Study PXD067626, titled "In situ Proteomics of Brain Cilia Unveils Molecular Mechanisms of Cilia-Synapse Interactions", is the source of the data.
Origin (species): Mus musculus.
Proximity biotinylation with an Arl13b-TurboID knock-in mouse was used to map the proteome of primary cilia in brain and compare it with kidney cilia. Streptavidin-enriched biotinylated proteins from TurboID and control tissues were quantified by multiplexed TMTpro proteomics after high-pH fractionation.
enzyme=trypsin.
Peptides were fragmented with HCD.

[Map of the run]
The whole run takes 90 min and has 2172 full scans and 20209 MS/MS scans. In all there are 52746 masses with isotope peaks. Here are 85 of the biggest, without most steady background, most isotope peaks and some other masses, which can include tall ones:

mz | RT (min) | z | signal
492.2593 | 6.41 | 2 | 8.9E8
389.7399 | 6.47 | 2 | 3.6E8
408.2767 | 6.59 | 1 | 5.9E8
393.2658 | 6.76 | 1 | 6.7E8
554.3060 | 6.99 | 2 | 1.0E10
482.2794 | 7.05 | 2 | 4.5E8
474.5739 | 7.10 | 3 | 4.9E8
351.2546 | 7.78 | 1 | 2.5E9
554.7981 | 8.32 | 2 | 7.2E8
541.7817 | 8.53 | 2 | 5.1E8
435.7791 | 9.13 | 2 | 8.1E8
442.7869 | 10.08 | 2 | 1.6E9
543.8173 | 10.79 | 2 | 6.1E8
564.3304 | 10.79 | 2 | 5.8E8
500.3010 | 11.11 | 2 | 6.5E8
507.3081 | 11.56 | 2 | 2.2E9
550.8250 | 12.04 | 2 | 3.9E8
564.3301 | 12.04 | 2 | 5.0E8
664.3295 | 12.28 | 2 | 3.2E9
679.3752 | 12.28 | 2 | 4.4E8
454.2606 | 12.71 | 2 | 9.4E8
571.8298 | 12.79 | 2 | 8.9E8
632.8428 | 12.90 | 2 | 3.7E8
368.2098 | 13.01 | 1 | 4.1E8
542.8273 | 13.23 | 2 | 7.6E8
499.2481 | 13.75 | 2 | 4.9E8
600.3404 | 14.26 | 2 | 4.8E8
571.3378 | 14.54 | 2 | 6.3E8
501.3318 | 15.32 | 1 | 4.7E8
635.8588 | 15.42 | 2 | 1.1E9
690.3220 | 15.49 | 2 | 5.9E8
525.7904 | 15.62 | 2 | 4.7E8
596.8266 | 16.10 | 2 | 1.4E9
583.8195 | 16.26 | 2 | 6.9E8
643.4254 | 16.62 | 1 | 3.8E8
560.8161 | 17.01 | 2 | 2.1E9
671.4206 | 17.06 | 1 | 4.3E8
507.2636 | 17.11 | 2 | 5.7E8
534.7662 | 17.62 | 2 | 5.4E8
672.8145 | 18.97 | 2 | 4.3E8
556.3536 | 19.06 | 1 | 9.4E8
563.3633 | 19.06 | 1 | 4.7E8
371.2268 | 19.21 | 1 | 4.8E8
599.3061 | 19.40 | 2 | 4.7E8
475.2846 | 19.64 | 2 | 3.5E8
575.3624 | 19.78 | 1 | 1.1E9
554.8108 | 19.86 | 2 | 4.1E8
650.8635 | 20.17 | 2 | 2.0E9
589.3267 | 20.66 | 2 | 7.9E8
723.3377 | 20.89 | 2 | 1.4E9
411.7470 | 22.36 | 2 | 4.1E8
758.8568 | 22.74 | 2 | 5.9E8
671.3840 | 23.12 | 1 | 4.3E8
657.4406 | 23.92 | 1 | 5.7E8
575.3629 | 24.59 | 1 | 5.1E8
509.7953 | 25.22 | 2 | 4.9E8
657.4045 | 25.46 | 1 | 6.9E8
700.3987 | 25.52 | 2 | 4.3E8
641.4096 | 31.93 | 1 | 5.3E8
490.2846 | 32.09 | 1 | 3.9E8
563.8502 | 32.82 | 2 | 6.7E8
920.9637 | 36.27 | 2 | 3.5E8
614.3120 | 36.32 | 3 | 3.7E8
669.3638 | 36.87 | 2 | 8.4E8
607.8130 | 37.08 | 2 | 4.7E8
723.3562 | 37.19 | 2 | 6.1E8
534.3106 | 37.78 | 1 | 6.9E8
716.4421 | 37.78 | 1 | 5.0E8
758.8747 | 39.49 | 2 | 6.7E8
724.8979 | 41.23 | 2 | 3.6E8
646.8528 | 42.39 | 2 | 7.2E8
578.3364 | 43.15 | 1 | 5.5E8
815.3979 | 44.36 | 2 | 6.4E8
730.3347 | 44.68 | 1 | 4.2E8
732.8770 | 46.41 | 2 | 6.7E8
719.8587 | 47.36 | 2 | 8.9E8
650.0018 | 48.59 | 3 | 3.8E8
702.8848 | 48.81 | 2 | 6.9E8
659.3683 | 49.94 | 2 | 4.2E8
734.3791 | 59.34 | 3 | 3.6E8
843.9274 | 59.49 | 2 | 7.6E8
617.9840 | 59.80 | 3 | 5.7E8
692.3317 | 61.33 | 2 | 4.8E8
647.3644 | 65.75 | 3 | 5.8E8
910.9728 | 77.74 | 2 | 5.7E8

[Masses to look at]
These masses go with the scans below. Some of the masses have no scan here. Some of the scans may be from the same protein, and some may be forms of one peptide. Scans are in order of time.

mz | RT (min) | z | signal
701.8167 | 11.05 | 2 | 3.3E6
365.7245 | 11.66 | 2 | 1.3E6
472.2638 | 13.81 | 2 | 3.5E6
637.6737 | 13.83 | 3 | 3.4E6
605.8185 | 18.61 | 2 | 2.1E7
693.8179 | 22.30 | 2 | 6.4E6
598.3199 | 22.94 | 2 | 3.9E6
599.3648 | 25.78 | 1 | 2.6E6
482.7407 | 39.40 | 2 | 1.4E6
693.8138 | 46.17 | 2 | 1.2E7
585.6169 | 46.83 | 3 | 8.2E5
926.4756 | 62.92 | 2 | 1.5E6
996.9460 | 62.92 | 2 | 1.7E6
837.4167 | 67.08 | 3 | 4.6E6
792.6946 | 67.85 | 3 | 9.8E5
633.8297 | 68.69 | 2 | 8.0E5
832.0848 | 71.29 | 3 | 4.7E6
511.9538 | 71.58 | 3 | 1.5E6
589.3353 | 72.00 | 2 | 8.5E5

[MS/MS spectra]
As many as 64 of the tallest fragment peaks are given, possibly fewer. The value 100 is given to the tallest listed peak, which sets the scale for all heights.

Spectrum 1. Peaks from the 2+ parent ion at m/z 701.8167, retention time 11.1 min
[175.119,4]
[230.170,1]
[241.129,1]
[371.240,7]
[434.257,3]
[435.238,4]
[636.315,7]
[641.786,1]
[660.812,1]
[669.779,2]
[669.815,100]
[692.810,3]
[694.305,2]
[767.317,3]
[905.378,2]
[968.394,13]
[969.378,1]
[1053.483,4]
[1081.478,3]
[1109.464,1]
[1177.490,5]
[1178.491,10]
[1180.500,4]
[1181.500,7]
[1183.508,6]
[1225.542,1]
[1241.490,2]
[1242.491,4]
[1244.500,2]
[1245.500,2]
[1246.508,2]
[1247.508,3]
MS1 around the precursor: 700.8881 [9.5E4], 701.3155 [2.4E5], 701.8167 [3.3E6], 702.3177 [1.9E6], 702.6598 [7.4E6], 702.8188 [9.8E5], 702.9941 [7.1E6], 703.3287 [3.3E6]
Candidate: [+304.2071]-ESDC[+57.0215]GDIM[+15.9949]R (very strong)
From: Thialysine N-epsilon-acetyltransferase (Sat2, Q6P8J2)
Fragment ions:
[175.119,4] "y1"
[230.170,1] "unassigned"
[241.129,1] "unassigned"
[371.240,7] "y3-CH4SO"
[434.257,3] "b1"
[435.238,4] "y3"
[636.315,7] "b3"
[641.786,1] "unassigned"
[660.812,1] "unassigned"
[669.779,2] "unassigned"
[669.815,100] "precursor-CH4SO++"
[692.810,3] "precursor-H2O++"
[694.305,2] "unassigned"
[767.317,3] "y6"
[905.378,2] "y8-CH4SO"
[968.394,13] "b6"
[969.378,1] "y8"
[1053.483,4] "a7"
[1081.478,3] "b7"
[1109.464,1] "unassigned"
[1177.490,5] "unassigned"
[1178.491,10] "unassigned"
[1180.500,4] "unassigned"
[1181.500,7] "unassigned"
[1183.508,6] "unassigned"
[1225.542,1] "unassigned"
[1241.490,2] "unassigned"
[1242.491,4] "unassigned"
[1244.500,2] "unassigned"
[1245.500,2] "unassigned"
[1246.508,2] "unassigned"
[1247.508,3] "unassigned"

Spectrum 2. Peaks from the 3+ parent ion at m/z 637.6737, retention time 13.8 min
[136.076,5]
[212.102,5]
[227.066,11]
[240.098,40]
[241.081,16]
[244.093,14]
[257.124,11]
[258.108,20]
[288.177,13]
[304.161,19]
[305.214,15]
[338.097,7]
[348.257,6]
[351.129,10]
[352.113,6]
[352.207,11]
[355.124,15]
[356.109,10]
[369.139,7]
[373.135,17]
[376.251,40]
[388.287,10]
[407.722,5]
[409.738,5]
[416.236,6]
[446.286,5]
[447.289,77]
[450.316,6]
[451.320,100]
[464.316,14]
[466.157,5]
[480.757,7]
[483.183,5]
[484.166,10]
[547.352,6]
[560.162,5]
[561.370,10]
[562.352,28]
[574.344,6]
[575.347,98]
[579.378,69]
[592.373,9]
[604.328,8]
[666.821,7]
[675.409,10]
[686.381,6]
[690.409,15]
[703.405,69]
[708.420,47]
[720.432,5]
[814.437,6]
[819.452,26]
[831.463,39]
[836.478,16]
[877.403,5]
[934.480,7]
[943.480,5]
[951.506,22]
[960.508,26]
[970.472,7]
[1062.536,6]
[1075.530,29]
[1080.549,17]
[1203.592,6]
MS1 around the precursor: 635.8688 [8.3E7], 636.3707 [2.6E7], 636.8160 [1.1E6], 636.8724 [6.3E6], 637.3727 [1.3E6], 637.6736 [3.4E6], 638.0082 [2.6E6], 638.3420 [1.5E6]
Candidate: [+304.2071]-AAQQQEDQEQK[+304.2071] (very strong)
From: Immunoglobulin-binding protein 1 (Igbp1, Q61249)
Fragment ions:
[136.076,5] "unassigned"
[212.102,5] "unassigned"
[227.066,11] "unassigned"
[240.098,40] "int(QE-H2O)"
[241.081,16] "unassigned"
[244.093,14] "int(DQ)"
[257.124,11] "int(QQ)"
[258.108,20] "int(QE)"
[288.177,13] "unassigned"
[304.161,19] "unassigned"
[305.214,15] "cleaved tag"
[338.097,7] "unassigned"
[348.257,6] "a1"
[351.129,10] "unassigned"
[352.113,6] "unassigned"
[352.207,11] "unassigned"
[355.124,15] "int(QED-H2O)"
[356.109,10] "unassigned"
[369.139,7] "unassigned"
[373.135,17] "int(QED)"
[376.251,40] "b1"
[388.287,10] "unassigned"
[407.722,5] "unassigned"
[409.738,5] "y4-H2O++"
[416.236,6] "unassigned"
[446.286,5] "unassigned"
[447.289,77] "b2"
[450.316,6] "unassigned"
[451.320,100] "y1"
[464.316,14] "unassigned"
[466.157,5] "unassigned"
[480.757,7] "unassigned"
[483.183,5] "unassigned"
[484.166,10] "unassigned"
[547.352,6] "a3"
[560.162,5] "unassigned"
[561.370,10] "y2-H2O"
[562.352,28] "y2-NH3"
[574.344,6] "unassigned"
[575.347,98] "b3"
[579.378,69] "y2"
[592.373,9] "unassigned"
[604.328,8] "unassigned"
[666.821,7] "unassigned"
[675.409,10] "a4"
[686.381,6] "b4-NH3"
[690.409,15] "y3-H2O"
[703.405,69] "b4"
[708.420,47] "y3"
[720.432,5] "unassigned"
[814.437,6] "b5-NH3"
[819.452,26] "y4-NH3"
[831.463,39] "b5"
[836.478,16] "y4"
[877.403,5] "unassigned"
[934.480,7] "y5-NH3"
[943.480,5] "b6-NH3"
[951.506,22] "y5"
[960.508,26] "b6"
[970.472,7] "unassigned"
[1062.536,6] "y6-H2O"
[1075.530,29] "b7"
[1080.549,17] "y6"
[1203.592,6] "b8"

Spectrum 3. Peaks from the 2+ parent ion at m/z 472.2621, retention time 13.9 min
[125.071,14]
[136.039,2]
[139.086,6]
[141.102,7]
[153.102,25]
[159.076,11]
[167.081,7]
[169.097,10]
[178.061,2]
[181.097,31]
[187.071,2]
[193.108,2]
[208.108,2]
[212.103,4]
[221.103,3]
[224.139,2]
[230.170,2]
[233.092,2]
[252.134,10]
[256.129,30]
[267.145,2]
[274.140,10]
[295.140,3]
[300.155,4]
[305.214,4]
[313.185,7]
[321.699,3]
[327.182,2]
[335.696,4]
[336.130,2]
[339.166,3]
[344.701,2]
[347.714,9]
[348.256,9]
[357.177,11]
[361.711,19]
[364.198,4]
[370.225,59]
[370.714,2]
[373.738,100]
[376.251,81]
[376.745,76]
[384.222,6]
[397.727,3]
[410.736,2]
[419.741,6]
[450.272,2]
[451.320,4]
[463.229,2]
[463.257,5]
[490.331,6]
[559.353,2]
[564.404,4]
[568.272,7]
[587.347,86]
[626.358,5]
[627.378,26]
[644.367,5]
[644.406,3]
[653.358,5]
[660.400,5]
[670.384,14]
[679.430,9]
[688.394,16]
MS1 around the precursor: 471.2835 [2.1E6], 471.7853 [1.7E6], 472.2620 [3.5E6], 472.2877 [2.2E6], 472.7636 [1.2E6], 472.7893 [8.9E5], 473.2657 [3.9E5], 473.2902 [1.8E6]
Candidate: [+304.2071]-APNGPSP (weak)
From: Bridge-like lipid transfer protein family member 3B (Bltp3b, A2RSJ4), if the peptide is right
Fragment ions:
[125.071,14] "unassigned"
[136.039,2] "unassigned"
[139.086,6] "unassigned"
[141.102,7] "unassigned"
[153.102,25] "unassigned"
[159.076,11] "unassigned"
[167.081,7] "unassigned"
[169.097,10] "unassigned"
[178.061,2] "unassigned"
[181.097,31] "unassigned"
[187.071,2] "unassigned"
[193.108,2] "unassigned"
[208.108,2] "unassigned"
[212.103,4] "unassigned"
[221.103,3] "unassigned"
[224.139,2] "unassigned"
[230.170,2] "unassigned"
[233.092,2] "unassigned"
[252.134,10] "unassigned"
[256.129,30] "unassigned"
[267.145,2] "unassigned"
[274.140,10] "unassigned"
[295.140,3] "unassigned"
[300.155,4] "y3"
[305.214,4] "cleaved tag"
[313.185,7] "unassigned"
[321.699,3] "unassigned"
[327.182,2] "unassigned"
[335.696,4] "unassigned"
[336.130,2] "unassigned"
[339.166,3] "y4-H2O"
[344.701,2] "unassigned"
[347.714,9] "unassigned"
[348.256,9] "a1"
[357.177,11] "y4"
[361.711,19] "unassigned"
[364.198,4] "unassigned"
[370.225,59] "unassigned"
[370.714,2] "unassigned"
[373.738,100] "unassigned"
[376.251,81] "b1"
[376.745,76] "unassigned"
[384.222,6] "unassigned"
[397.727,3] "unassigned"
[410.736,2] "unassigned"
[419.741,6] "unassigned"
[450.272,2] "unassigned"
[451.320,4] "unassigned"
[463.229,2] "unassigned"
[463.257,5] "precursor-H2O++"
[490.331,6] "unassigned"
[559.353,2] "a3"
[564.404,4] "unassigned"
[568.272,7] "y6"
[587.347,86] "b3"
[626.358,5] "b4-H2O"
[627.378,26] "unassigned"
[644.367,5] "b4"
[644.406,3] "unassigned"
[653.358,5] "unassigned"
[660.400,5] "unassigned"
[670.384,14] "unassigned"
[679.430,9] "unassigned"
[688.394,16] "unassigned"

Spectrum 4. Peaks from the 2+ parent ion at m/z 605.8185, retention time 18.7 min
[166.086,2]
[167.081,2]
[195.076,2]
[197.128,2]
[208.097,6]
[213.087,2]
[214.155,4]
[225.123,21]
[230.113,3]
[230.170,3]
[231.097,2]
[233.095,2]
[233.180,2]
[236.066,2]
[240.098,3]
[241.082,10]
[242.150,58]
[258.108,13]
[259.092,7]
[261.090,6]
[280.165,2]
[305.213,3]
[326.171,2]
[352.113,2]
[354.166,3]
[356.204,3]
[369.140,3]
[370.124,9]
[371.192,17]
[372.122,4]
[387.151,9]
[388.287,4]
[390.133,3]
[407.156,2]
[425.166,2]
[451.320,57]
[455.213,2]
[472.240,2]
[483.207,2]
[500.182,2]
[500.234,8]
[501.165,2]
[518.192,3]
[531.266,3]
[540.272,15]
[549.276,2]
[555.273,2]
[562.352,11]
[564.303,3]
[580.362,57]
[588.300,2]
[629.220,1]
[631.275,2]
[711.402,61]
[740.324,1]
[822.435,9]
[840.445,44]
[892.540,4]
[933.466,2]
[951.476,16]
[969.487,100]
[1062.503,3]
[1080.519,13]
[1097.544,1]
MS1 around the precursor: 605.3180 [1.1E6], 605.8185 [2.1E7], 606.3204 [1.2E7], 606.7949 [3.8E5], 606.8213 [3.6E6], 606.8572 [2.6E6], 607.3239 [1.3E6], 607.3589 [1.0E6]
Candidate: IQEEMEK[+304.2071] (very strong)
From: Unconventional myosin-VI (Myo6, Q64331)
Fragment ions:
[166.086,2] "unassigned"
[167.081,2] "unassigned"
[195.076,2] "unassigned"
[197.128,2] "unassigned"
[208.097,6] "unassigned"
[213.087,2] "unassigned"
[214.155,4] "a2"
[225.123,21] "b2-NH3"
[230.113,3] "int(QE-CO)"
[230.170,3] "unassigned"
[231.097,2] "int(EE-CO)"
[233.095,2] "int(EM-CO)"
[233.180,2] "unassigned"
[236.066,2] "unassigned"
[240.098,3] "int(QE-H2O)"
[241.082,10] "int(EE-H2O)"
[242.150,58] "b2"
[258.108,13] "int(QE)"
[259.092,7] "int(EE)"
[261.090,6] "int(EM)"
[280.165,2] "unassigned"
[305.213,3] "cleaved tag"
[326.171,2] "unassigned"
[352.113,2] "unassigned"
[354.166,3] "b3-NH3"
[356.204,3] "unassigned"
[369.140,3] "int(QEE-H2O)"
[370.124,9] "unassigned"
[371.192,17] "b3"
[372.122,4] "int(EEM-H2O)"
[387.151,9] "int(QEE)"
[388.287,4] "unassigned"
[390.133,3] "int(EEM)"
[407.156,2] "unassigned"
[425.166,2] "unassigned"
[451.320,57] "y1"
[455.213,2] "unassigned"
[472.240,2] "a4"
[483.207,2] "b4-NH3"
[500.182,2] "unassigned"
[500.234,8] "b4"
[501.165,2] "unassigned"
[518.192,3] "int(QEEM)"
[531.266,3] "unassigned"
[540.272,15] "y6-H2O++"
[549.276,2] "y6++"
[555.273,2] "unassigned"
[562.352,11] "y2-H2O"
[564.303,3] "unassigned"
[580.362,57] "y2"
[588.300,2] "unassigned"
[629.220,1] "unassigned"
[631.275,2] "b5"
[711.402,61] "y3"
[740.324,1] "unassigned"
[822.435,9] "y4-H2O"
[840.445,44] "y4"
[892.540,4] "unassigned"
[933.466,2] "unassigned"
[951.476,16] "y5-H2O"
[969.487,100] "y5"
[1062.503,3] "unassigned"
[1080.519,13] "y6-NH3"
[1097.544,1] "y6"

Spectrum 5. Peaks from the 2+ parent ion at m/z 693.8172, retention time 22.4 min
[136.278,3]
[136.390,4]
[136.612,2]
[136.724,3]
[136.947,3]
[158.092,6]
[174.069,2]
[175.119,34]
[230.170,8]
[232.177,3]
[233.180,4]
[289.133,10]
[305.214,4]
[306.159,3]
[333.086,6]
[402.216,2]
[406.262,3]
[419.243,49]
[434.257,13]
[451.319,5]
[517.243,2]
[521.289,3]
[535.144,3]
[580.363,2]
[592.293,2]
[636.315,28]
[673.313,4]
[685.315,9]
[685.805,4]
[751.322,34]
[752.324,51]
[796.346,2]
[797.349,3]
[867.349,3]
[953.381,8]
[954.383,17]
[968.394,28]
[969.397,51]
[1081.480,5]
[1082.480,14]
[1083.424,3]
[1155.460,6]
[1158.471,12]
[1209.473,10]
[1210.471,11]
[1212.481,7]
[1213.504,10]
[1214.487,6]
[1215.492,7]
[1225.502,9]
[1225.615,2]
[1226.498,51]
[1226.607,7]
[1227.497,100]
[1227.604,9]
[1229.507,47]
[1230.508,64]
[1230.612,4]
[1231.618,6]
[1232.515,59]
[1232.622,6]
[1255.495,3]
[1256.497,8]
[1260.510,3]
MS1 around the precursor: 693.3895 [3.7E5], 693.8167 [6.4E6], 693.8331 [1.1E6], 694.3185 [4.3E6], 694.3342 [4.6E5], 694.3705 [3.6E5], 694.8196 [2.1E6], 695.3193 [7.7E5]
Compared with scan 1, the neutral mass is about 16.00 Da lighter. Shared peaks include that scan's b1, b3, b6, b7 and y1. Moved by the same mass: that scan's y3 to 419.243, y6 to 751.322, y8 to 953.381.
Candidate: [+304.2071]-ESDC[+57.0215]GDIMR (very strong)
From: Thialysine N-epsilon-acetyltransferase (Sat2, Q6P8J2)
Fragment ions:
[136.278,3] "unassigned"
[136.390,4] "unassigned"
[136.612,2] "unassigned"
[136.724,3] "unassigned"
[136.947,3] "unassigned"
[158.092,6] "y1-NH3"
[174.069,2] "unassigned"
[175.119,34] "y1"
[230.170,8] "unassigned"
[232.177,3] "unassigned"
[233.180,4] "unassigned"
[289.133,10] "y2-NH3"
[305.214,4] "cleaved tag"
[306.159,3] "y2"
[333.086,6] "int(DC[+57.0215]G)"
[402.216,2] "y3-NH3"
[406.262,3] "a1"
[419.243,49] "y3"
[434.257,13] "b1"
[451.319,5] "unassigned"
[517.243,2] "y4-NH3"
[521.289,3] "b2"
[535.144,3] "unassigned"
[580.363,2] "unassigned"
[592.293,2] "unassigned"
[636.315,28] "b3"
[673.313,4] "unassigned"
[685.315,9] "unassigned"
[685.805,4] "unassigned"
[751.322,34] "y6"
[752.324,51] "unassigned"
[796.346,2] "b4"
[797.349,3] "unassigned"
[867.349,3] "unassigned"
[953.381,8] "y8"
[954.383,17] "unassigned"
[968.394,28] "b6"
[969.397,51] "unassigned"
[1081.480,5] "b7"
[1082.480,14] "unassigned"
[1083.424,3] "unassigned"
[1155.460,6] "unassigned"
[1158.471,12] "unassigned"
[1209.473,10] "unassigned"
[1210.471,11] "unassigned"
[1212.481,7] "unassigned"
[1213.504,10] "unassigned"
[1214.487,6] "unassigned"
[1215.492,7] "unassigned"
[1225.502,9] "unassigned"
[1225.615,2] "unassigned"
[1226.498,51] "unassigned"
[1226.607,7] "unassigned"
[1227.497,100] "unassigned"
[1227.604,9] "unassigned"
[1229.507,47] "unassigned"
[1230.508,64] "unassigned"
[1230.612,4] "unassigned"
[1231.618,6] "unassigned"
[1232.515,59] "unassigned"
[1232.622,6] "unassigned"
[1255.495,3] "unassigned"
[1256.497,8] "unassigned"
[1260.510,3] "unassigned"

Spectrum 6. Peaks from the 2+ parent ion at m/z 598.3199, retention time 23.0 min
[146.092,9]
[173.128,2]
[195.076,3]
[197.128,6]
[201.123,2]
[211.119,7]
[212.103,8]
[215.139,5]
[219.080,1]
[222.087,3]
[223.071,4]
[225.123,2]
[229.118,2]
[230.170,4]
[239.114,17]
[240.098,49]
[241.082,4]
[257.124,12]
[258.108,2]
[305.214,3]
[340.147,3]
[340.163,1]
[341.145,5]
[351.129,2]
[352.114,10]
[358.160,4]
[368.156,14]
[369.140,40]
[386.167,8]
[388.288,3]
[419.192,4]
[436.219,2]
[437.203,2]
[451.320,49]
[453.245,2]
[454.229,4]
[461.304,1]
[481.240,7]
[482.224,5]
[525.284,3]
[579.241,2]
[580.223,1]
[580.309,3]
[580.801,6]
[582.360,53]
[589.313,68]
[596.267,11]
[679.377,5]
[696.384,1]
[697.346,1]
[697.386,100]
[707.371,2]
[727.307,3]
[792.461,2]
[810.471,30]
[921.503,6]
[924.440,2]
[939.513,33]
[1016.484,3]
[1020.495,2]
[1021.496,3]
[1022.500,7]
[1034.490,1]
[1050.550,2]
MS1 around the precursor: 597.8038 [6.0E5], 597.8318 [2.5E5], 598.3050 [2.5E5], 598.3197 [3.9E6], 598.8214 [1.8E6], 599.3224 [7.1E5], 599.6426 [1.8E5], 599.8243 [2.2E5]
Candidate: QQEIDMK[+304.2071] (very strong)
From: Unconventional myosin-VI (Myo6, Q64331)
Fragment ions:
[146.092,9] "unassigned"
[173.128,2] "unassigned"
[195.076,3] "unassigned"
[197.128,6] "unassigned"
[201.123,2] "int(ID-CO)"
[211.119,7] "unassigned"
[212.103,8] "unassigned"
[215.139,5] "unassigned"
[219.080,1] "unassigned"
[222.087,3] "unassigned"
[223.071,4] "unassigned"
[225.123,2] "unassigned"
[229.118,2] "int(ID)"
[230.170,4] "unassigned"
[239.114,17] "b2-H2O"
[240.098,49] "b2-NH3"
[241.082,4] "unassigned"
[257.124,12] "b2"
[258.108,2] "int(QE)"
[305.214,3] "cleaved tag"
[340.147,3] "int(EID-H2O)"
[340.163,1] "unassigned"
[341.145,5] "unassigned"
[351.129,2] "unassigned"
[352.114,10] "unassigned"
[358.160,4] "int(EID)"
[368.156,14] "b3-H2O"
[369.140,40] "b3-NH3"
[386.167,8] "b3"
[388.288,3] "unassigned"
[419.192,4] "unassigned"
[436.219,2] "unassigned"
[437.203,2] "unassigned"
[451.320,49] "y1"
[453.245,2] "unassigned"
[454.229,4] "unassigned"
[461.304,1] "unassigned"
[481.240,7] "b4-H2O"
[482.224,5] "b4-NH3"
[525.284,3] "y6-H2O++"
[579.241,2] "unassigned"
[580.223,1] "unassigned"
[580.309,3] "unassigned"
[580.801,6] "unassigned"
[582.360,53] "y2"
[589.313,68] "precursor-H2O++"
[596.267,11] "b5-H2O"
[679.377,5] "y3-H2O"
[696.384,1] "unassigned"
[697.346,1] "unassigned"
[697.386,100] "y3"
[707.371,2] "unassigned"
[727.307,3] "b6-H2O"
[792.461,2] "y4-H2O"
[810.471,30] "y4"
[921.503,6] "y5-H2O"
[924.440,2] "unassigned"
[939.513,33] "y5"
[1016.484,3] "unassigned"
[1020.495,2] "unassigned"
[1021.496,3] "unassigned"
[1022.500,7] "unassigned"
[1034.490,1] "unassigned"
[1050.550,2] "y6-NH3"

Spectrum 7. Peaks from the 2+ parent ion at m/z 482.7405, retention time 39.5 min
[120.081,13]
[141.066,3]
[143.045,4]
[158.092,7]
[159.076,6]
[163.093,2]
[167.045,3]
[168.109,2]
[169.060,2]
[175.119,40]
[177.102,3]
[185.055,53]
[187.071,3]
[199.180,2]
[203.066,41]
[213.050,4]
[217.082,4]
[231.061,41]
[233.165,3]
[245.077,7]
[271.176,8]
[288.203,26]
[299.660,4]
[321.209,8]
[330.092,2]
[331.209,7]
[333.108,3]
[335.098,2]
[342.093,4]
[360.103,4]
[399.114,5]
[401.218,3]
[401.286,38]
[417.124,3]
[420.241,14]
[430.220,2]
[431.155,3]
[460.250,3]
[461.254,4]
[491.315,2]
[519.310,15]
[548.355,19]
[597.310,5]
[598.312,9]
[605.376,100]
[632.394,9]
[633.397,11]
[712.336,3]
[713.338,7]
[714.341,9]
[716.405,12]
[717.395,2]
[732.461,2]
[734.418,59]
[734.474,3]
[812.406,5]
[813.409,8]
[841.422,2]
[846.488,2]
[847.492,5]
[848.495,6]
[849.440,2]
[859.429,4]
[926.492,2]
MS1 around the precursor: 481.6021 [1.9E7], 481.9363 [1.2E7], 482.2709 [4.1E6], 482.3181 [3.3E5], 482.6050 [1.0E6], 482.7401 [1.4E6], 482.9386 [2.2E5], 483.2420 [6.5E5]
Candidate: DDEGFIIR (very strong)
From: Unconventional myosin-VI (Myo6, Q64331)
Fragment ions:
[120.081,13] "imm F"
[141.066,3] "unassigned"
[143.045,4] "unassigned"
[158.092,7] "y1-NH3"
[159.076,6] "int(EG-CO)"
[163.093,2] "unassigned"
[167.045,3] "unassigned"
[168.109,2] "unassigned"
[169.060,2] "int(EG-H2O)"
[175.119,40] "y1"
[177.102,3] "unassigned"
[185.055,53] "unassigned"
[187.071,3] "int(EG)"
[199.180,2] "unassigned"
[203.066,41] "a2"
[213.050,4] "b2-H2O"
[217.082,4] "int(DE-CO)"
[231.061,41] "b2"
[233.165,3] "unassigned"
[245.077,7] "int(DE)"
[271.176,8] "y2-NH3"
[288.203,26] "y2"
[299.660,4] "unassigned"
[321.209,8] "unassigned"
[330.092,2] "unassigned"
[331.209,7] "unassigned"
[333.108,3] "unassigned"
[335.098,2] "unassigned"
[342.093,4] "b3-H2O"
[360.103,4] "b3"
[399.114,5] "b4-H2O"
[401.218,3] "unassigned"
[401.286,38] "y3"
[417.124,3] "b4"
[420.241,14] "unassigned"
[430.220,2] "unassigned"
[431.155,3] "unassigned"
[460.250,3] "unassigned"
[461.254,4] "unassigned"
[491.315,2] "unassigned"
[519.310,15] "unassigned"
[548.355,19] "y4"
[597.310,5] "unassigned"
[598.312,9] "unassigned"
[605.376,100] "y5"
[632.394,9] "unassigned"
[633.397,11] "unassigned"
[712.336,3] "unassigned"
[713.338,7] "unassigned"
[714.341,9] "unassigned"
[716.405,12] "y6-H2O"
[717.395,2] "y6-NH3"
[732.461,2] "unassigned"
[734.418,59] "y6"
[734.474,3] "unassigned"
[812.406,5] "unassigned"
[813.409,8] "unassigned"
[841.422,2] "unassigned"
[846.488,2] "unassigned"
[847.492,5] "unassigned"
[848.495,6] "unassigned"
[849.440,2] "y7"
[859.429,4] "unassigned"
[926.492,2] "unassigned"

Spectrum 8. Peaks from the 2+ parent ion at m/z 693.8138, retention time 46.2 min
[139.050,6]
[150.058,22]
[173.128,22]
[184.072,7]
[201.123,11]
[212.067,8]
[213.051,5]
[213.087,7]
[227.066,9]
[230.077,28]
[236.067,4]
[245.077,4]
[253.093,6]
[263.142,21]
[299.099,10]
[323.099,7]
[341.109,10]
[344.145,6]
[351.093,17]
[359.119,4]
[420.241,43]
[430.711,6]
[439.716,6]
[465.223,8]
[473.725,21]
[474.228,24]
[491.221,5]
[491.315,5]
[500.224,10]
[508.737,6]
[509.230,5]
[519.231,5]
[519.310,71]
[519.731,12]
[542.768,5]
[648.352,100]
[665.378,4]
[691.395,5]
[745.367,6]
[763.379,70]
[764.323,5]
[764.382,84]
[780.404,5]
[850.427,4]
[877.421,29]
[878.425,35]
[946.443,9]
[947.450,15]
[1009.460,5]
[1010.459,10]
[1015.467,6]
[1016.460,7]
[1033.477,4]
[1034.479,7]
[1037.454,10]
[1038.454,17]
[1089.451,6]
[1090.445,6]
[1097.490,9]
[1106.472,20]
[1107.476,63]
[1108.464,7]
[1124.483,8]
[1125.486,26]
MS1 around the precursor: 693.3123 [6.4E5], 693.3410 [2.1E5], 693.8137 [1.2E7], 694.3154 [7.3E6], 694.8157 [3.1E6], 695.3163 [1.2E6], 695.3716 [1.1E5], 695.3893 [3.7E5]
Candidate: [+304.2071]-DVEDNC[+57.0215]SLM (very strong)
From: Unconventional myosin-VI (Myo6, Q64331)
Fragment ions:
[139.050,6] "unassigned"
[150.058,22] "y1"
[173.128,22] "int(SL-CO)"
[184.072,7] "unassigned"
[201.123,11] "int(SL)"
[212.067,8] "unassigned"
[213.051,5] "unassigned"
[213.087,7] "unassigned"
[227.066,9] "int(ED-H2O)"
[230.077,28] "int(DN)"
[236.067,4] "unassigned"
[245.077,4] "int(ED)"
[253.093,6] "unassigned"
[263.142,21] "y2"
[299.099,10] "unassigned"
[323.099,7] "unassigned"
[341.109,10] "int(EDN-H2O)"
[344.145,6] "int(VED)"
[351.093,17] "unassigned"
[359.119,4] "int(EDN)"
[420.241,43] "b1"
[430.711,6] "unassigned"
[439.716,6] "unassigned"
[465.223,8] "unassigned"
[473.725,21] "unassigned"
[474.228,24] "unassigned"
[491.221,5] "unassigned"
[491.315,5] "a2"
[500.224,10] "unassigned"
[508.737,6] "unassigned"
[509.230,5] "unassigned"
[519.231,5] "unassigned"
[519.310,71] "b2"
[519.731,12] "unassigned"
[542.768,5] "unassigned"
[648.352,100] "b3"
[665.378,4] "unassigned"
[691.395,5] "unassigned"
[745.367,6] "b4-H2O"
[763.379,70] "b4"
[764.323,5] "unassigned"
[764.382,84] "unassigned"
[780.404,5] "unassigned"
[850.427,4] "unassigned"
[877.421,29] "b5"
[878.425,35] "unassigned"
[946.443,9] "unassigned"
[947.450,15] "unassigned"
[1009.460,5] "a6"
[1010.459,10] "unassigned"
[1015.467,6] "unassigned"
[1016.460,7] "unassigned"
[1033.477,4] "unassigned"
[1034.479,7] "unassigned"
[1037.454,10] "b6"
[1038.454,17] "unassigned"
[1089.451,6] "unassigned"
[1090.445,6] "unassigned"
[1097.490,9] "unassigned"
[1106.472,20] "b7-H2O"
[1107.476,63] "unassigned"
[1108.464,7] "unassigned"
[1124.483,8] "b7"
[1125.486,26] "unassigned"

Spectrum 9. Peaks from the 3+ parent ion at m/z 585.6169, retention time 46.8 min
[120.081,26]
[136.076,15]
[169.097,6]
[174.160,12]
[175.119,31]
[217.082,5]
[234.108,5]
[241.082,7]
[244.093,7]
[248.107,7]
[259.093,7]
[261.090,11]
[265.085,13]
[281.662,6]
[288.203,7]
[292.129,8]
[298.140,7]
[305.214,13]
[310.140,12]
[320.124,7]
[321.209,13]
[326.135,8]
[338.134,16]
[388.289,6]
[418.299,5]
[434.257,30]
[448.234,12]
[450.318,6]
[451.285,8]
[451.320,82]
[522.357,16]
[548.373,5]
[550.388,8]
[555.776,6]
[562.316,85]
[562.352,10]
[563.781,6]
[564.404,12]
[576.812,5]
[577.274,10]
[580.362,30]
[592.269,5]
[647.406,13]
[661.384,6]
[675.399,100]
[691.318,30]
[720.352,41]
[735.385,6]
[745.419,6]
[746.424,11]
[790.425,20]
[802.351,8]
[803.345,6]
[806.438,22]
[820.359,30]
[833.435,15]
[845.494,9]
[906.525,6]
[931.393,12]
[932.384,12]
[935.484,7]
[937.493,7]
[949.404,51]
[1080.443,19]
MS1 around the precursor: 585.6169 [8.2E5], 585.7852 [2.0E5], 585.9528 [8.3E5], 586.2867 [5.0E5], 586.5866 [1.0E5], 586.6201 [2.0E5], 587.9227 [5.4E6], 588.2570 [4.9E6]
Candidate: [+304.2071]-EQLMEENEC[+57.0215]LR (very strong)
From: Bridge-like lipid transfer protein family member 3B (Bltp3b, A2RSJ4)
Fragment ions:
[120.081,26] "unassigned"
[136.076,15] "unassigned"
[169.097,6] "unassigned"
[174.160,12] "unassigned"
[175.119,31] "y1"
[217.082,5] "unassigned"
[234.108,5] "unassigned"
[241.082,7] "int(EE-H2O)"
[244.093,7] "int(EN)"
[248.107,7] "unassigned"
[259.093,7] "int(EE)"
[261.090,11] "int(ME)"
[265.085,13] "unassigned"
[281.662,6] "unassigned"
[288.203,7] "y2"
[292.129,8] "unassigned"
[298.140,7] "unassigned"
[305.214,13] "cleaved tag"
[310.140,12] "unassigned"
[320.124,7] "unassigned"
[321.209,13] "unassigned"
[326.135,8] "unassigned"
[338.134,16] "unassigned"
[388.289,6] "unassigned"
[418.299,5] "unassigned"
[434.257,30] "b1"
[448.234,12] "y3"
[450.318,6] "unassigned"
[451.285,8] "unassigned"
[451.320,82] "unassigned"
[522.357,16] "unassigned"
[548.373,5] "unassigned"
[550.388,8] "unassigned"
[555.776,6] "unassigned"
[562.316,85] "b2"
[562.352,10] "unassigned"
[563.781,6] "unassigned"
[564.404,12] "unassigned"
[576.812,5] "unassigned"
[577.274,10] "y4"
[580.362,30] "unassigned"
[592.269,5] "unassigned"
[647.406,13] "a3"
[661.384,6] "unassigned"
[675.399,100] "b3"
[691.318,30] "y5"
[720.352,41] "unassigned"
[735.385,6] "unassigned"
[745.419,6] "unassigned"
[746.424,11] "unassigned"
[790.425,20] "unassigned"
[802.351,8] "y6-H2O"
[803.345,6] "unassigned"
[806.438,22] "b4"
[820.359,30] "y6"
[833.435,15] "unassigned"
[845.494,9] "unassigned"
[906.525,6] "unassigned"
[931.393,12] "y7-H2O"
[932.384,12] "y7-NH3"
[935.484,7] "b5"
[937.493,7] "unassigned"
[949.404,51] "y7"
[1080.443,19] "y8"

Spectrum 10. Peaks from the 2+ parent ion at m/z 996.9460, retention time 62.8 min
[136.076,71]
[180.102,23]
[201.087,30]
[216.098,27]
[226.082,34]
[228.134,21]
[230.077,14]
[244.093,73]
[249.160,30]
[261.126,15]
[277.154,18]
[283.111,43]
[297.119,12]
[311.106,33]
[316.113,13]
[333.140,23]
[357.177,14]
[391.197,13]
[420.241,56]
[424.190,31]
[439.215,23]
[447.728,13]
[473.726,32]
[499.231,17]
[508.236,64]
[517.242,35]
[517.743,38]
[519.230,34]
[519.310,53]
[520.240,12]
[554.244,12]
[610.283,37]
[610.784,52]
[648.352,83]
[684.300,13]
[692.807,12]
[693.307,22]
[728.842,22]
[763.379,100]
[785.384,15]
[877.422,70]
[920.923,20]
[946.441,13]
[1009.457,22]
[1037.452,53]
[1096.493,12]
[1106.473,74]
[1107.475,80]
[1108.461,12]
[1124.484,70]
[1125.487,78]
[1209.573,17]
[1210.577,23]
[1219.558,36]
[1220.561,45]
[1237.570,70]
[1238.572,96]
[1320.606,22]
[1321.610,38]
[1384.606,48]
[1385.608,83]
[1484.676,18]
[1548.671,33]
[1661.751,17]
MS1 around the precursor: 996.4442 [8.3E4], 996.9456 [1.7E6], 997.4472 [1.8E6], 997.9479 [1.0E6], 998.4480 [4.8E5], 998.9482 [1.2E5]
Compared with scan 8, the neutral mass is about 606.26 Da heavier. The peaks in common include that scan's b1, b2, b3, b4, b5, b6 and b7.
Candidate: [+304.2071]-DVEDNC[+57.0215]SLM[+15.9949]YLNEA (very strong)
From: Unconventional myosin-VI (Myo6, Q64331)
Fragment ions:
[136.076,71] "imm Y"
[180.102,23] "unassigned"
[201.087,30] "y2-H2O"
[216.098,27] "int(NE-CO)"
[226.082,34] "int(NE-H2O)"
[228.134,21] "int(LN)"
[230.077,14] "int(DN)"
[244.093,73] "int(NE)"
[249.160,30] "int(YL-CO)"
[261.126,15] "int(LM[+15.9949])"
[277.154,18] "int(YL)"
[283.111,43] "int(M[+15.9949]Y-CO)"
[297.119,12] "unassigned"
[311.106,33] "int(M[+15.9949]Y)"
[316.113,13] "y3-NH3"
[333.140,23] "y3"
[357.177,14] "int(LNE)"
[391.197,13] "int(YLN)"
[420.241,56] "b1"
[424.190,31] "int(LM[+15.9949]Y)"
[439.215,23] "unassigned"
[447.728,13] "unassigned"
[473.726,32] "unassigned"
[499.231,17] "unassigned"
[508.236,64] "unassigned"
[517.242,35] "unassigned"
[517.743,38] "unassigned"
[519.230,34] "unassigned"
[519.310,53] "b2"
[520.240,12] "int(YLNE)"
[554.244,12] "unassigned"
[610.283,37] "unassigned"
[610.784,52] "unassigned"
[648.352,83] "b3"
[684.300,13] "unassigned"
[692.807,12] "unassigned"
[693.307,22] "unassigned"
[728.842,22] "unassigned"
[763.379,100] "b4"
[785.384,15] "unassigned"
[877.422,70] "b5"
[920.923,20] "unassigned"
[946.441,13] "unassigned"
[1009.457,22] "a6"
[1037.452,53] "b6"
[1096.493,12] "a7"
[1106.473,74] "b7-H2O"
[1107.475,80] "b7-H2O M+1"
[1108.461,12] "unassigned"
[1124.484,70] "b7"
[1125.487,78] "b7 M+1"
[1209.573,17] "a8"
[1210.577,23] "a8 M+1"
[1219.558,36] "b8-H2O"
[1220.561,45] "b8-H2O M+1"
[1237.570,70] "b8"
[1238.572,96] "b8 M+1"
[1320.606,22] "b9-CH4SO"
[1321.610,38] "unassigned"
[1384.606,48] "b9"
[1385.608,83] "unassigned"
[1484.676,18] "unassigned"
[1548.671,33] "unassigned"
[1661.751,17] "unassigned"

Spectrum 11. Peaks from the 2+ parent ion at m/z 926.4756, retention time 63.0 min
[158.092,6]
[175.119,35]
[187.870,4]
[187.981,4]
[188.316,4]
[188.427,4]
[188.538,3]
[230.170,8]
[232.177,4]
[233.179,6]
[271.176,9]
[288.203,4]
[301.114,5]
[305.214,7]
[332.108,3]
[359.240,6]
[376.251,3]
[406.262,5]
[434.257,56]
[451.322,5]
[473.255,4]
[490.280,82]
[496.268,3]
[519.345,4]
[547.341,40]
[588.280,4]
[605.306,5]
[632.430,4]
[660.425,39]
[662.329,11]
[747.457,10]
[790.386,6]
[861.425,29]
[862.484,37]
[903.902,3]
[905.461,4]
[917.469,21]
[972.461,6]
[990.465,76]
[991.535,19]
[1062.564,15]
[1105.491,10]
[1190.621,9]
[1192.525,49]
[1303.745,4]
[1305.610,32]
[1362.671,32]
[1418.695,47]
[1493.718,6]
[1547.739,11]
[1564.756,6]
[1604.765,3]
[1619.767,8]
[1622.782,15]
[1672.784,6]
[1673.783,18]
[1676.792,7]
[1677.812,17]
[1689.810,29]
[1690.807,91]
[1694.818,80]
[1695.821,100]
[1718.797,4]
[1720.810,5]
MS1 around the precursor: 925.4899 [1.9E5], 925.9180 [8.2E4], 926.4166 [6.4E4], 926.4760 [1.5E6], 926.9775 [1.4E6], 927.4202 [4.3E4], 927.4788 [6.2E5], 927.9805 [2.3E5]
Candidate: [+304.2071]-ELISDEAQGDMALR (very strong)
From: Unconventional myosin-VI (Myo6, Q64331)
Fragment ions:
[158.092,6] "y1-NH3"
[175.119,35] "y1"
[187.870,4] "unassigned"
[187.981,4] "unassigned"
[188.316,4] "unassigned"
[188.427,4] "unassigned"
[188.538,3] "unassigned"
[230.170,8] "unassigned"
[232.177,4] "unassigned"
[233.179,6] "unassigned"
[271.176,9] "y2-NH3"
[288.203,4] "y2"
[301.114,5] "int(QGD)"
[305.214,7] "cleaved tag"
[332.108,3] "int(SDE)"
[359.240,6] "y3"
[376.251,3] "unassigned"
[406.262,5] "a1"
[434.257,56] "b1"
[451.322,5] "unassigned"
[473.255,4] "y4-NH3"
[490.280,82] "y4"
[496.268,3] "unassigned"
[519.345,4] "a2"
[547.341,40] "b2"
[588.280,4] "y5-NH3"
[605.306,5] "y5"
[632.430,4] "a3"
[660.425,39] "b3"
[662.329,11] "y6"
[747.457,10] "b4"
[790.386,6] "y7"
[861.425,29] "y8"
[862.484,37] "b5"
[903.902,3] "unassigned"
[905.461,4] "unassigned"
[917.469,21] "precursor-H2O++"
[972.461,6] "y9-H2O"
[990.465,76] "y9"
[991.535,19] "b6"
[1062.564,15] "b7"
[1105.491,10] "y10"
[1190.621,9] "b8"
[1192.525,49] "y11"
[1303.745,4] "unassigned"
[1305.610,32] "y12"
[1362.671,32] "b10"
[1418.695,47] "y13"
[1493.718,6] "b11"
[1547.739,11] "unassigned"
[1564.756,6] "b12"
[1604.765,3] "unassigned"
[1619.767,8] "unassigned"
[1622.782,15] "unassigned"
[1672.784,6] "unassigned"
[1673.783,18] "unassigned"
[1676.792,7] "unassigned"
[1677.812,17] "unassigned"
[1689.810,29] "unassigned"
[1690.807,91] "unassigned"
[1694.818,80] "unassigned"
[1695.821,100] "unassigned"
[1718.797,4] "unassigned"
[1720.810,5] "unassigned"

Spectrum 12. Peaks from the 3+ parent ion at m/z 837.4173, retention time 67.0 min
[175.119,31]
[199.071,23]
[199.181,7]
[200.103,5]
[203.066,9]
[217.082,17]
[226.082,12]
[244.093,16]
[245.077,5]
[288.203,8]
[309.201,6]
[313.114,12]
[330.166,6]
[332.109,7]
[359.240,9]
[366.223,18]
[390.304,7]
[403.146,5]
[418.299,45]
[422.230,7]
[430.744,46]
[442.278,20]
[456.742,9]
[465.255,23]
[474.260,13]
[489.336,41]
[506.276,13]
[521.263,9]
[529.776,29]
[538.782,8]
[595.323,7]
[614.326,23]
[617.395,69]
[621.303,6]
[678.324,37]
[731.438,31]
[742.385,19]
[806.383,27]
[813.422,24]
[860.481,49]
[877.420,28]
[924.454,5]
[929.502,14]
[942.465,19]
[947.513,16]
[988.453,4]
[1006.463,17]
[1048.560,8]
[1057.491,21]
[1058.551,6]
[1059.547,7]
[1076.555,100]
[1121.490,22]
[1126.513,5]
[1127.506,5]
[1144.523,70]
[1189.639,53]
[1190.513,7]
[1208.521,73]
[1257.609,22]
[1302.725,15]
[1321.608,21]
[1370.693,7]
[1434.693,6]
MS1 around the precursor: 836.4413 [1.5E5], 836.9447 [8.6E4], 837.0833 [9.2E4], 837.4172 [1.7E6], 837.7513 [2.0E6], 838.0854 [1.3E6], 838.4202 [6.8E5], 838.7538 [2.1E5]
Against scan 11, the neutral mass is about 658.29 Da heavier. Recurring here: scan 11's y1, y2 and y3.
Candidate: [+304.2071]-IAQNESELISDEAQGDM[+15.9949]ALR (very strong)
From: Unconventional myosin-VI (Myo6, Q64331)
Fragment ions:
[175.119,31] "y1"
[199.071,23] "int(ES-H2O)"
[199.181,7] "unassigned"
[200.103,5] "int(AQ)"
[203.066,9] "int(SD)"
[217.082,17] "int(ES)"
[226.082,12] "int(NE-H2O)"
[244.093,16] "int(NE)"
[245.077,5] "int(DE)"
[288.203,8] "y2"
[309.201,6] "unassigned"
[313.114,12] "unassigned"
[330.166,6] "int(SEL)"
[332.109,7] "int(SDE)"
[359.240,9] "y3"
[366.223,18] "unassigned"
[390.304,7] "a1"
[403.146,5] "int(SDEA)"
[418.299,45] "b1"
[422.230,7] "unassigned"
[430.744,46] "unassigned"
[442.278,20] "y4-CH4SO"
[456.742,9] "unassigned"
[465.255,23] "unassigned"
[474.260,13] "unassigned"
[489.336,41] "b2"
[506.276,13] "y4"
[521.263,9] "unassigned"
[529.776,29] "unassigned"
[538.782,8] "unassigned"
[595.323,7] "unassigned"
[614.326,23] "y6-CH4SO"
[617.395,69] "b3"
[621.303,6] "y5"
[678.324,37] "y6"
[731.438,31] "b4"
[742.385,19] "y7-CH4SO"
[806.383,27] "y7"
[813.422,24] "y8-CH4SO"
[860.481,49] "b5"
[877.420,28] "y8"
[924.454,5] "unassigned"
[929.502,14] "b6-H2O"
[942.465,19] "y9-CH4SO"
[947.513,16] "b6"
[988.453,4] "y9-H2O"
[1006.463,17] "y9"
[1048.560,8] "a7"
[1057.491,21] "y10-CH4SO"
[1058.551,6] "b7-H2O"
[1059.547,7] "b7-H2O M+1"
[1076.555,100] "b7"
[1121.490,22] "y10"
[1126.513,5] "unassigned"
[1127.506,5] "unassigned"
[1144.523,70] "y11-CH4SO"
[1189.639,53] "b8"
[1190.513,7] "y11-H2O"
[1208.521,73] "y11"
[1257.609,22] "y12-CH4SO"
[1302.725,15] "b9"
[1321.608,21] "y12"
[1370.693,7] "y13-CH4SO"
[1434.693,6] "y13"

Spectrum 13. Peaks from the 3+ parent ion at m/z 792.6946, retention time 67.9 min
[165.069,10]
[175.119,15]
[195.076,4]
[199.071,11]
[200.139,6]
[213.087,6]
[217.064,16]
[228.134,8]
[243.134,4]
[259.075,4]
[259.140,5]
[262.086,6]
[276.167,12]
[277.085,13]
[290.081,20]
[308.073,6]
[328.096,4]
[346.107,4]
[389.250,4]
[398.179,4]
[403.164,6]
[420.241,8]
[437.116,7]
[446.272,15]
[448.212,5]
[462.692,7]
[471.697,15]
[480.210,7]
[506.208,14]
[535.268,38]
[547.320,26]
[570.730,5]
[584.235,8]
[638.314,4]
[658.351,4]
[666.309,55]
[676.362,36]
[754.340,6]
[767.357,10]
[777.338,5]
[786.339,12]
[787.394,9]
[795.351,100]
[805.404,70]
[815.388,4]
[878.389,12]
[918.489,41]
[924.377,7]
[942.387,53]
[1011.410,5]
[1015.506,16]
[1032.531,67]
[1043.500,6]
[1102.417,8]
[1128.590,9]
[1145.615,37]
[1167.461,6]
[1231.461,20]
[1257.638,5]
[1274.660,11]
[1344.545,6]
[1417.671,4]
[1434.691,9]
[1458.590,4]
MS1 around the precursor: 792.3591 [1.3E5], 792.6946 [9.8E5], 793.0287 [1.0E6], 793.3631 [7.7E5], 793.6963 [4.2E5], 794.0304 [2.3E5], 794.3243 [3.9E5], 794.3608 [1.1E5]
Candidate: [+304.2071]-DDMEM[+15.9949]C[+57.0215]ELNLEETGLTR (very strong)
From: Unconventional myosin-VI (Myo6, Q64331)
Fragment ions:
[165.069,10] "unassigned"
[175.119,15] "y1"
[195.076,4] "unassigned"
[199.071,11] "unassigned"
[200.139,6] "int(LN-CO)"
[213.087,6] "unassigned"
[217.064,16] "unassigned"
[228.134,8] "int(LN)"
[243.134,4] "int(EL)"
[259.075,4] "int(EM[+15.9949]-H2O)"
[259.140,5] "y2-NH3"
[262.086,6] "int(C[+57.0215]E-CO)"
[276.167,12] "y2"
[277.085,13] "int(EM[+15.9949])"
[290.081,20] "int(C[+57.0215]E)"
[308.073,6] "int(M[+15.9949]C[+57.0215])"
[328.096,4] "unassigned"
[346.107,4] "unassigned"
[389.250,4] "y3"
[398.179,4] "unassigned"
[403.164,6] "int(C[+57.0215]EL)"
[420.241,8] "b1"
[437.116,7] "int(EM[+15.9949]C[+57.0215])"
[446.272,15] "y4"
[448.212,5] "unassigned"
[462.692,7] "unassigned"
[471.697,15] "unassigned"
[480.210,7] "unassigned"
[506.208,14] "unassigned"
[535.268,38] "b2"
[547.320,26] "y5"
[570.730,5] "unassigned"
[584.235,8] "unassigned"
[638.314,4] "a3"
[658.351,4] "y6-H2O"
[666.309,55] "b3"
[676.362,36] "y6"
[754.340,6] "unassigned"
[767.357,10] "a4"
[777.338,5] "b4-H2O"
[786.339,12] "unassigned"
[787.394,9] "y7-H2O"
[795.351,100] "b4"
[805.404,70] "y7"
[815.388,4] "unassigned"
[878.389,12] "b5-CH4SO"
[918.489,41] "y8"
[924.377,7] "b5-H2O"
[942.387,53] "b5"
[1011.410,5] "unassigned"
[1015.506,16] "y9-NH3"
[1032.531,67] "y9"
[1043.500,6] "unassigned"
[1102.417,8] "b6"
[1128.590,9] "y10-NH3"
[1145.615,37] "y10"
[1167.461,6] "b7-CH4SO"
[1231.461,20] "b7"
[1257.638,5] "y11-NH3"
[1274.660,11] "y11"
[1344.545,6] "b8"
[1417.671,4] "y12-NH3"
[1434.691,9] "y12"
[1458.590,4] "b9"

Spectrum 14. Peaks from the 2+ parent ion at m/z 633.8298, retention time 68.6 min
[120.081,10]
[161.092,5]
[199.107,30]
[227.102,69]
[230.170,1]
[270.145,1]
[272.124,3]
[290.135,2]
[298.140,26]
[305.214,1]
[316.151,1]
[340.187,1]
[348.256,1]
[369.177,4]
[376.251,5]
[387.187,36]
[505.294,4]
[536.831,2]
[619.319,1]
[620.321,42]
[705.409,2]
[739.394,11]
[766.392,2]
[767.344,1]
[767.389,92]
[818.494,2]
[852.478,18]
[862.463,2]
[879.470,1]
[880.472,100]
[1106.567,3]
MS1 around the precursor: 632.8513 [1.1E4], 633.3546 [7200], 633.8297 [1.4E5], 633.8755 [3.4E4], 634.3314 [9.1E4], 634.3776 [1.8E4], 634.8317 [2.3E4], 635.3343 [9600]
Candidate: [+304.2071]-AEDFLPEAA (very strong)
From: Bridge-like lipid transfer protein family member 3B (Bltp3b, A2RSJ4)
Fragment ions:
[120.081,10] "imm F"
[161.092,5] "y2"
[199.107,30] "int(PE-CO)"
[227.102,69] "int(PE)"
[230.170,1] "unassigned"
[270.145,1] "unassigned"
[272.124,3] "y3-H2O"
[290.135,2] "y3"
[298.140,26] "int(PEA)"
[305.214,1] "cleaved tag"
[316.151,1] "unassigned"
[340.187,1] "int(LPE)"
[348.256,1] "a1"
[369.177,4] "y4-H2O"
[376.251,5] "b1"
[387.187,36] "y4"
[505.294,4] "b2"
[536.831,2] "unassigned"
[619.319,1] "unassigned"
[620.321,42] "b3"
[705.409,2] "unassigned"
[739.394,11] "a4"
[766.392,2] "unassigned"
[767.344,1] "unassigned"
[767.389,92] "b4"
[818.494,2] "unassigned"
[852.478,18] "a5"
[862.463,2] "b5-H2O"
[879.470,1] "unassigned"
[880.472,100] "b5"
[1106.567,3] "b7"

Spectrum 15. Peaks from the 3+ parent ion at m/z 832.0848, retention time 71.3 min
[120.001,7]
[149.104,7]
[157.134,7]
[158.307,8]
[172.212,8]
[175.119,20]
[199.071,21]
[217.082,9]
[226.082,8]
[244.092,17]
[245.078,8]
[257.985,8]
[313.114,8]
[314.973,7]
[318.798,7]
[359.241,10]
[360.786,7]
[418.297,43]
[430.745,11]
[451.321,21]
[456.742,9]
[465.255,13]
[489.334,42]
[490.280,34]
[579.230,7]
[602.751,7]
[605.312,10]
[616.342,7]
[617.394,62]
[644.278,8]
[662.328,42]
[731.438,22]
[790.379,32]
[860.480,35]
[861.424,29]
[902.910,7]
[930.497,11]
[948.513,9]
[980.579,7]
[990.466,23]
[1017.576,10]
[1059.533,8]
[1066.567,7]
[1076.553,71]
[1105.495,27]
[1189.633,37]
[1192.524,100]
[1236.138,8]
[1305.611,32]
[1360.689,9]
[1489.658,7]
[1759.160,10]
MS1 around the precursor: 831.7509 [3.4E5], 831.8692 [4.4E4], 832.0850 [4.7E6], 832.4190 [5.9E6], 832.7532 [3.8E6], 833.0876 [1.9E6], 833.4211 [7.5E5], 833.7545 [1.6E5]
Compared with scan 12, the neutral mass is about 16.00 Da lighter. Shared peaks include that scan's b2, b3, b4, b5, b7, b8, y1 and y3. Moved by the same mass: that scan's y4 to 490.280, y5 to 605.312, y6 to 662.328, y7 to 790.379, y8 to 861.424.
Candidate: [+304.2071]-IAQNESELISDEAQGDMALR (very strong)
From: Unconventional myosin-VI (Myo6, Q64331)
Fragment ions:
[120.001,7] "unassigned"
[149.104,7] "unassigned"
[157.134,7] "unassigned"
[158.307,8] "unassigned"
[172.212,8] "unassigned"
[175.119,20] "y1"
[199.071,21] "int(ES-H2O)"
[217.082,9] "int(ES)"
[226.082,8] "int(NE-H2O)"
[244.092,17] "int(NE)"
[245.078,8] "int(DE)"
[257.985,8] "unassigned"
[313.114,8] "unassigned"
[314.973,7] "unassigned"
[318.798,7] "unassigned"
[359.241,10] "y3"
[360.786,7] "unassigned"
[418.297,43] "b1"
[430.745,11] "unassigned"
[451.321,21] "unassigned"
[456.742,9] "unassigned"
[465.255,13] "unassigned"
[489.334,42] "b2"
[490.280,34] "y4"
[579.230,7] "unassigned"
[602.751,7] "unassigned"
[605.312,10] "y5"
[616.342,7] "unassigned"
[617.394,62] "b3"
[644.278,8] "unassigned"
[662.328,42] "y6"
[731.438,22] "b4"
[790.379,32] "y7"
[860.480,35] "b5"
[861.424,29] "y8"
[902.910,7] "unassigned"
[930.497,11] "unassigned"
[948.513,9] "unassigned"
[980.579,7] "unassigned"
[990.466,23] "y9"
[1017.576,10] "unassigned"
[1059.533,8] "b7-NH3"
[1066.567,7] "unassigned"
[1076.553,71] "b7"
[1105.495,27] "y10"
[1189.633,37] "b8"
[1192.524,100] "y11"
[1236.138,8] "unassigned"
[1305.611,32] "y12"
[1360.689,9] "unassigned"
[1489.658,7] "unassigned"
[1759.160,10] "unassigned"

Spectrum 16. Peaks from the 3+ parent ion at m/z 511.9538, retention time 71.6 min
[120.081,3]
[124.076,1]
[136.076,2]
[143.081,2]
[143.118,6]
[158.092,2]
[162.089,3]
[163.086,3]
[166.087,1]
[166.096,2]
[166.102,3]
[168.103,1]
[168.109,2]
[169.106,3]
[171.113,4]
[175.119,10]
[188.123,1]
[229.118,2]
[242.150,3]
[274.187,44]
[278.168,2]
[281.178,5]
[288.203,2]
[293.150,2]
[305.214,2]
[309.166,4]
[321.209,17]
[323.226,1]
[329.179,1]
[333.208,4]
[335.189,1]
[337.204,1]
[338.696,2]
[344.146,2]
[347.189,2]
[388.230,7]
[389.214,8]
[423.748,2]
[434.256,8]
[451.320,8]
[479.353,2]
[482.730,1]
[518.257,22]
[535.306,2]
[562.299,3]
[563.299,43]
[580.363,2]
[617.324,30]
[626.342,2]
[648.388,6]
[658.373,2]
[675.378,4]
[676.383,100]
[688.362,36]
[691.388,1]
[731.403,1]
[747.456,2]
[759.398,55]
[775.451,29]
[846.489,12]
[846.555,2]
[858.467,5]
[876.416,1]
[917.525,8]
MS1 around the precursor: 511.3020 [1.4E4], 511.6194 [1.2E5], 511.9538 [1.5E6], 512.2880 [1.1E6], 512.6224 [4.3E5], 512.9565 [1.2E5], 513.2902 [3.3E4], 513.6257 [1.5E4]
Candidate: [+304.2071]-EELVAAVEDVR (very strong)
From: Catenin alpha-2 (Ctnna2, Q61301)
Fragment ions:
[120.081,3] "unassigned"
[124.076,1] "unassigned"
[136.076,2] "unassigned"
[143.081,2] "int(AA)"
[143.118,6] "int(VA-CO)"
[158.092,2] "y1-NH3"
[162.089,3] "unassigned"
[163.086,3] "unassigned"
[166.087,1] "unassigned"
[166.096,2] "unassigned"
[166.102,3] "unassigned"
[168.103,1] "unassigned"
[168.109,2] "unassigned"
[169.106,3] "unassigned"
[171.113,4] "int(VA)"
[175.119,10] "y1"
[188.123,1] "unassigned"
[229.118,2] "int(VE)"
[242.150,3] "int(VAA)"
[274.187,44] "y2"
[278.168,2] "unassigned"
[281.178,5] "unassigned"
[288.203,2] "unassigned"
[293.150,2] "unassigned"
[305.214,2] "cleaved tag"
[309.166,4] "y5++"
[321.209,17] "unassigned"
[323.226,1] "unassigned"
[329.179,1] "unassigned"
[333.208,4] "unassigned"
[335.189,1] "unassigned"
[337.204,1] "unassigned"
[338.696,2] "unassigned"
[344.146,2] "int(VED)"
[347.189,2] "unassigned"
[388.230,7] "unassigned"
[389.214,8] "y3"
[423.748,2] "unassigned"
[434.256,8] "b1"
[451.320,8] "unassigned"
[479.353,2] "unassigned"
[482.730,1] "unassigned"
[518.257,22] "y4"
[535.306,2] "a2"
[562.299,3] "unassigned"
[563.299,43] "b2"
[580.363,2] "unassigned"
[617.324,30] "y5"
[626.342,2] "unassigned"
[648.388,6] "a3"
[658.373,2] "b3-H2O"
[675.378,4] "unassigned"
[676.383,100] "b3"
[688.362,36] "y6"
[691.388,1] "unassigned"
[731.403,1] "unassigned"
[747.456,2] "a4"
[759.398,55] "y7"
[775.451,29] "b4"
[846.489,12] "b5"
[846.555,2] "unassigned"
[858.467,5] "y8"
[876.416,1] "unassigned"
[917.525,8] "b6"

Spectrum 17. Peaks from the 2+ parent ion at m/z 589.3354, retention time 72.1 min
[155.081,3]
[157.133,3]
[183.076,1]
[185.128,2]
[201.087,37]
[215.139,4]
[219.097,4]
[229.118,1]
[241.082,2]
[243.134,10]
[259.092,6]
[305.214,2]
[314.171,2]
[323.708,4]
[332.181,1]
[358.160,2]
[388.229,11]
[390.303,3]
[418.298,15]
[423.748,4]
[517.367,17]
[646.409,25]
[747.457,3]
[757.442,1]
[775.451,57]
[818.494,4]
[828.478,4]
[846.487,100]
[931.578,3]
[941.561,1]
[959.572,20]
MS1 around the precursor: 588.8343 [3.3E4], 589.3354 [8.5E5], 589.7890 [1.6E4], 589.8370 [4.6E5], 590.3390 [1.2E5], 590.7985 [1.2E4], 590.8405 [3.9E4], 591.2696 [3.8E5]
Candidate: [+304.2071]-IVEEALEA (very strong)
From: Catenin alpha-2 (Ctnna2, Q61301)
Fragment ions:
[155.081,3] "unassigned"
[157.133,3] "int(AL-CO)"
[183.076,1] "unassigned"
[185.128,2] "int(AL)"
[201.087,37] "y2-H2O"
[215.139,4] "int(LE-CO)"
[219.097,4] "y2"
[229.118,1] "int(VE)"
[241.082,2] "int(EE-H2O)"
[243.134,10] "int(LE)"
[259.092,6] "int(EE)"
[305.214,2] "cleaved tag"
[314.171,2] "y3-H2O"
[323.708,4] "unassigned"
[332.181,1] "y3"
[358.160,2] "int(VEE)"
[388.229,11] "unassigned"
[390.303,3] "a1"
[418.298,15] "b1"
[423.748,4] "unassigned"
[517.367,17] "b2"
[646.409,25] "b3"
[747.457,3] "a4"
[757.442,1] "b4-H2O"
[775.451,57] "b4"
[818.494,4] "a5"
[828.478,4] "b5-H2O"
[846.487,100] "b5"
[931.578,3] "a6"
[941.561,1] "b6-H2O"
[959.572,20] "b6"

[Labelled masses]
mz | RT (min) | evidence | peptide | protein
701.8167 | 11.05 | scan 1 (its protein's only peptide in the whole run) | [+304.2071]-ESDC[+57.0215]GDIM[+15.9949]R | Sat2 (rests on one peptide)
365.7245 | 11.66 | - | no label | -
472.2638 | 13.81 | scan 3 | [+304.2071]-APNGPSP (uncertain) | Bltp3b, if the peptide is right
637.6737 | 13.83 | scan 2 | [+304.2071]-AAQQQEDQEQK[+304.2071] | Igbp1
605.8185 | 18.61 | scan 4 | IQEEMEK[+304.2071] | Myo6
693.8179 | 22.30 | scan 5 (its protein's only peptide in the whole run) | [+304.2071]-ESDC[+57.0215]GDIMR | Sat2 (rests on one peptide)
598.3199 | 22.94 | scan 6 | QQEIDMK[+304.2071] | Myo6
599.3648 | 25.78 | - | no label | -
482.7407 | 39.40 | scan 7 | DDEGFIIR | Myo6
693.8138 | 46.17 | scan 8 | [+304.2071]-DVEDNC[+57.0215]SLM | Myo6
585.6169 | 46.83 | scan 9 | [+304.2071]-EQLMEENEC[+57.0215]LR | Bltp3b
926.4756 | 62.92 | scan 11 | [+304.2071]-ELISDEAQGDMALR | Myo6
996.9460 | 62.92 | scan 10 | [+304.2071]-DVEDNC[+57.0215]SLM[+15.9949]YLNEA | Myo6
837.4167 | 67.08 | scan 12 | [+304.2071]-IAQNESELISDEAQGDM[+15.9949]ALR | Myo6
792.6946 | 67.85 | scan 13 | [+304.2071]-DDMEM[+15.9949]C[+57.0215]ELNLEETGLTR | Myo6
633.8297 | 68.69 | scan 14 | [+304.2071]-AEDFLPEAA | Bltp3b
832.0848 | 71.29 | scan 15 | [+304.2071]-IAQNESELISDEAQGDMALR | Myo6
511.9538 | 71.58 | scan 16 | [+304.2071]-EELVAAVEDVR | Ctnna2
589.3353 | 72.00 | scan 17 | [+304.2071]-IVEEALEA | Ctnna2

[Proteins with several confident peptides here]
- Scans 4, 6, 7, 8, 10, 11, 12, 13 and 15: 8 peptides of Unconventional myosin-VI (Myo6, Q64331). These scans cover residues 58-71, 573-580, 929-935, 1016-1035, 1136-1142 and 1199-1215 of its 1262 residues.
- Scans 9 and 14: 2 peptides of Bridge-like lipid transfer protein family member 3B (Bltp3b, A2RSJ4). These scans cover residues 1048-1056 and 1418-1428 of its 1457 residues. Scan 3 may belong here too.
- Scans 16 and 17: 2 peptides of Catenin alpha-2 (Ctnna2, Q61301). These scans cover residues 87-97 and 155-162 of its 953 residues.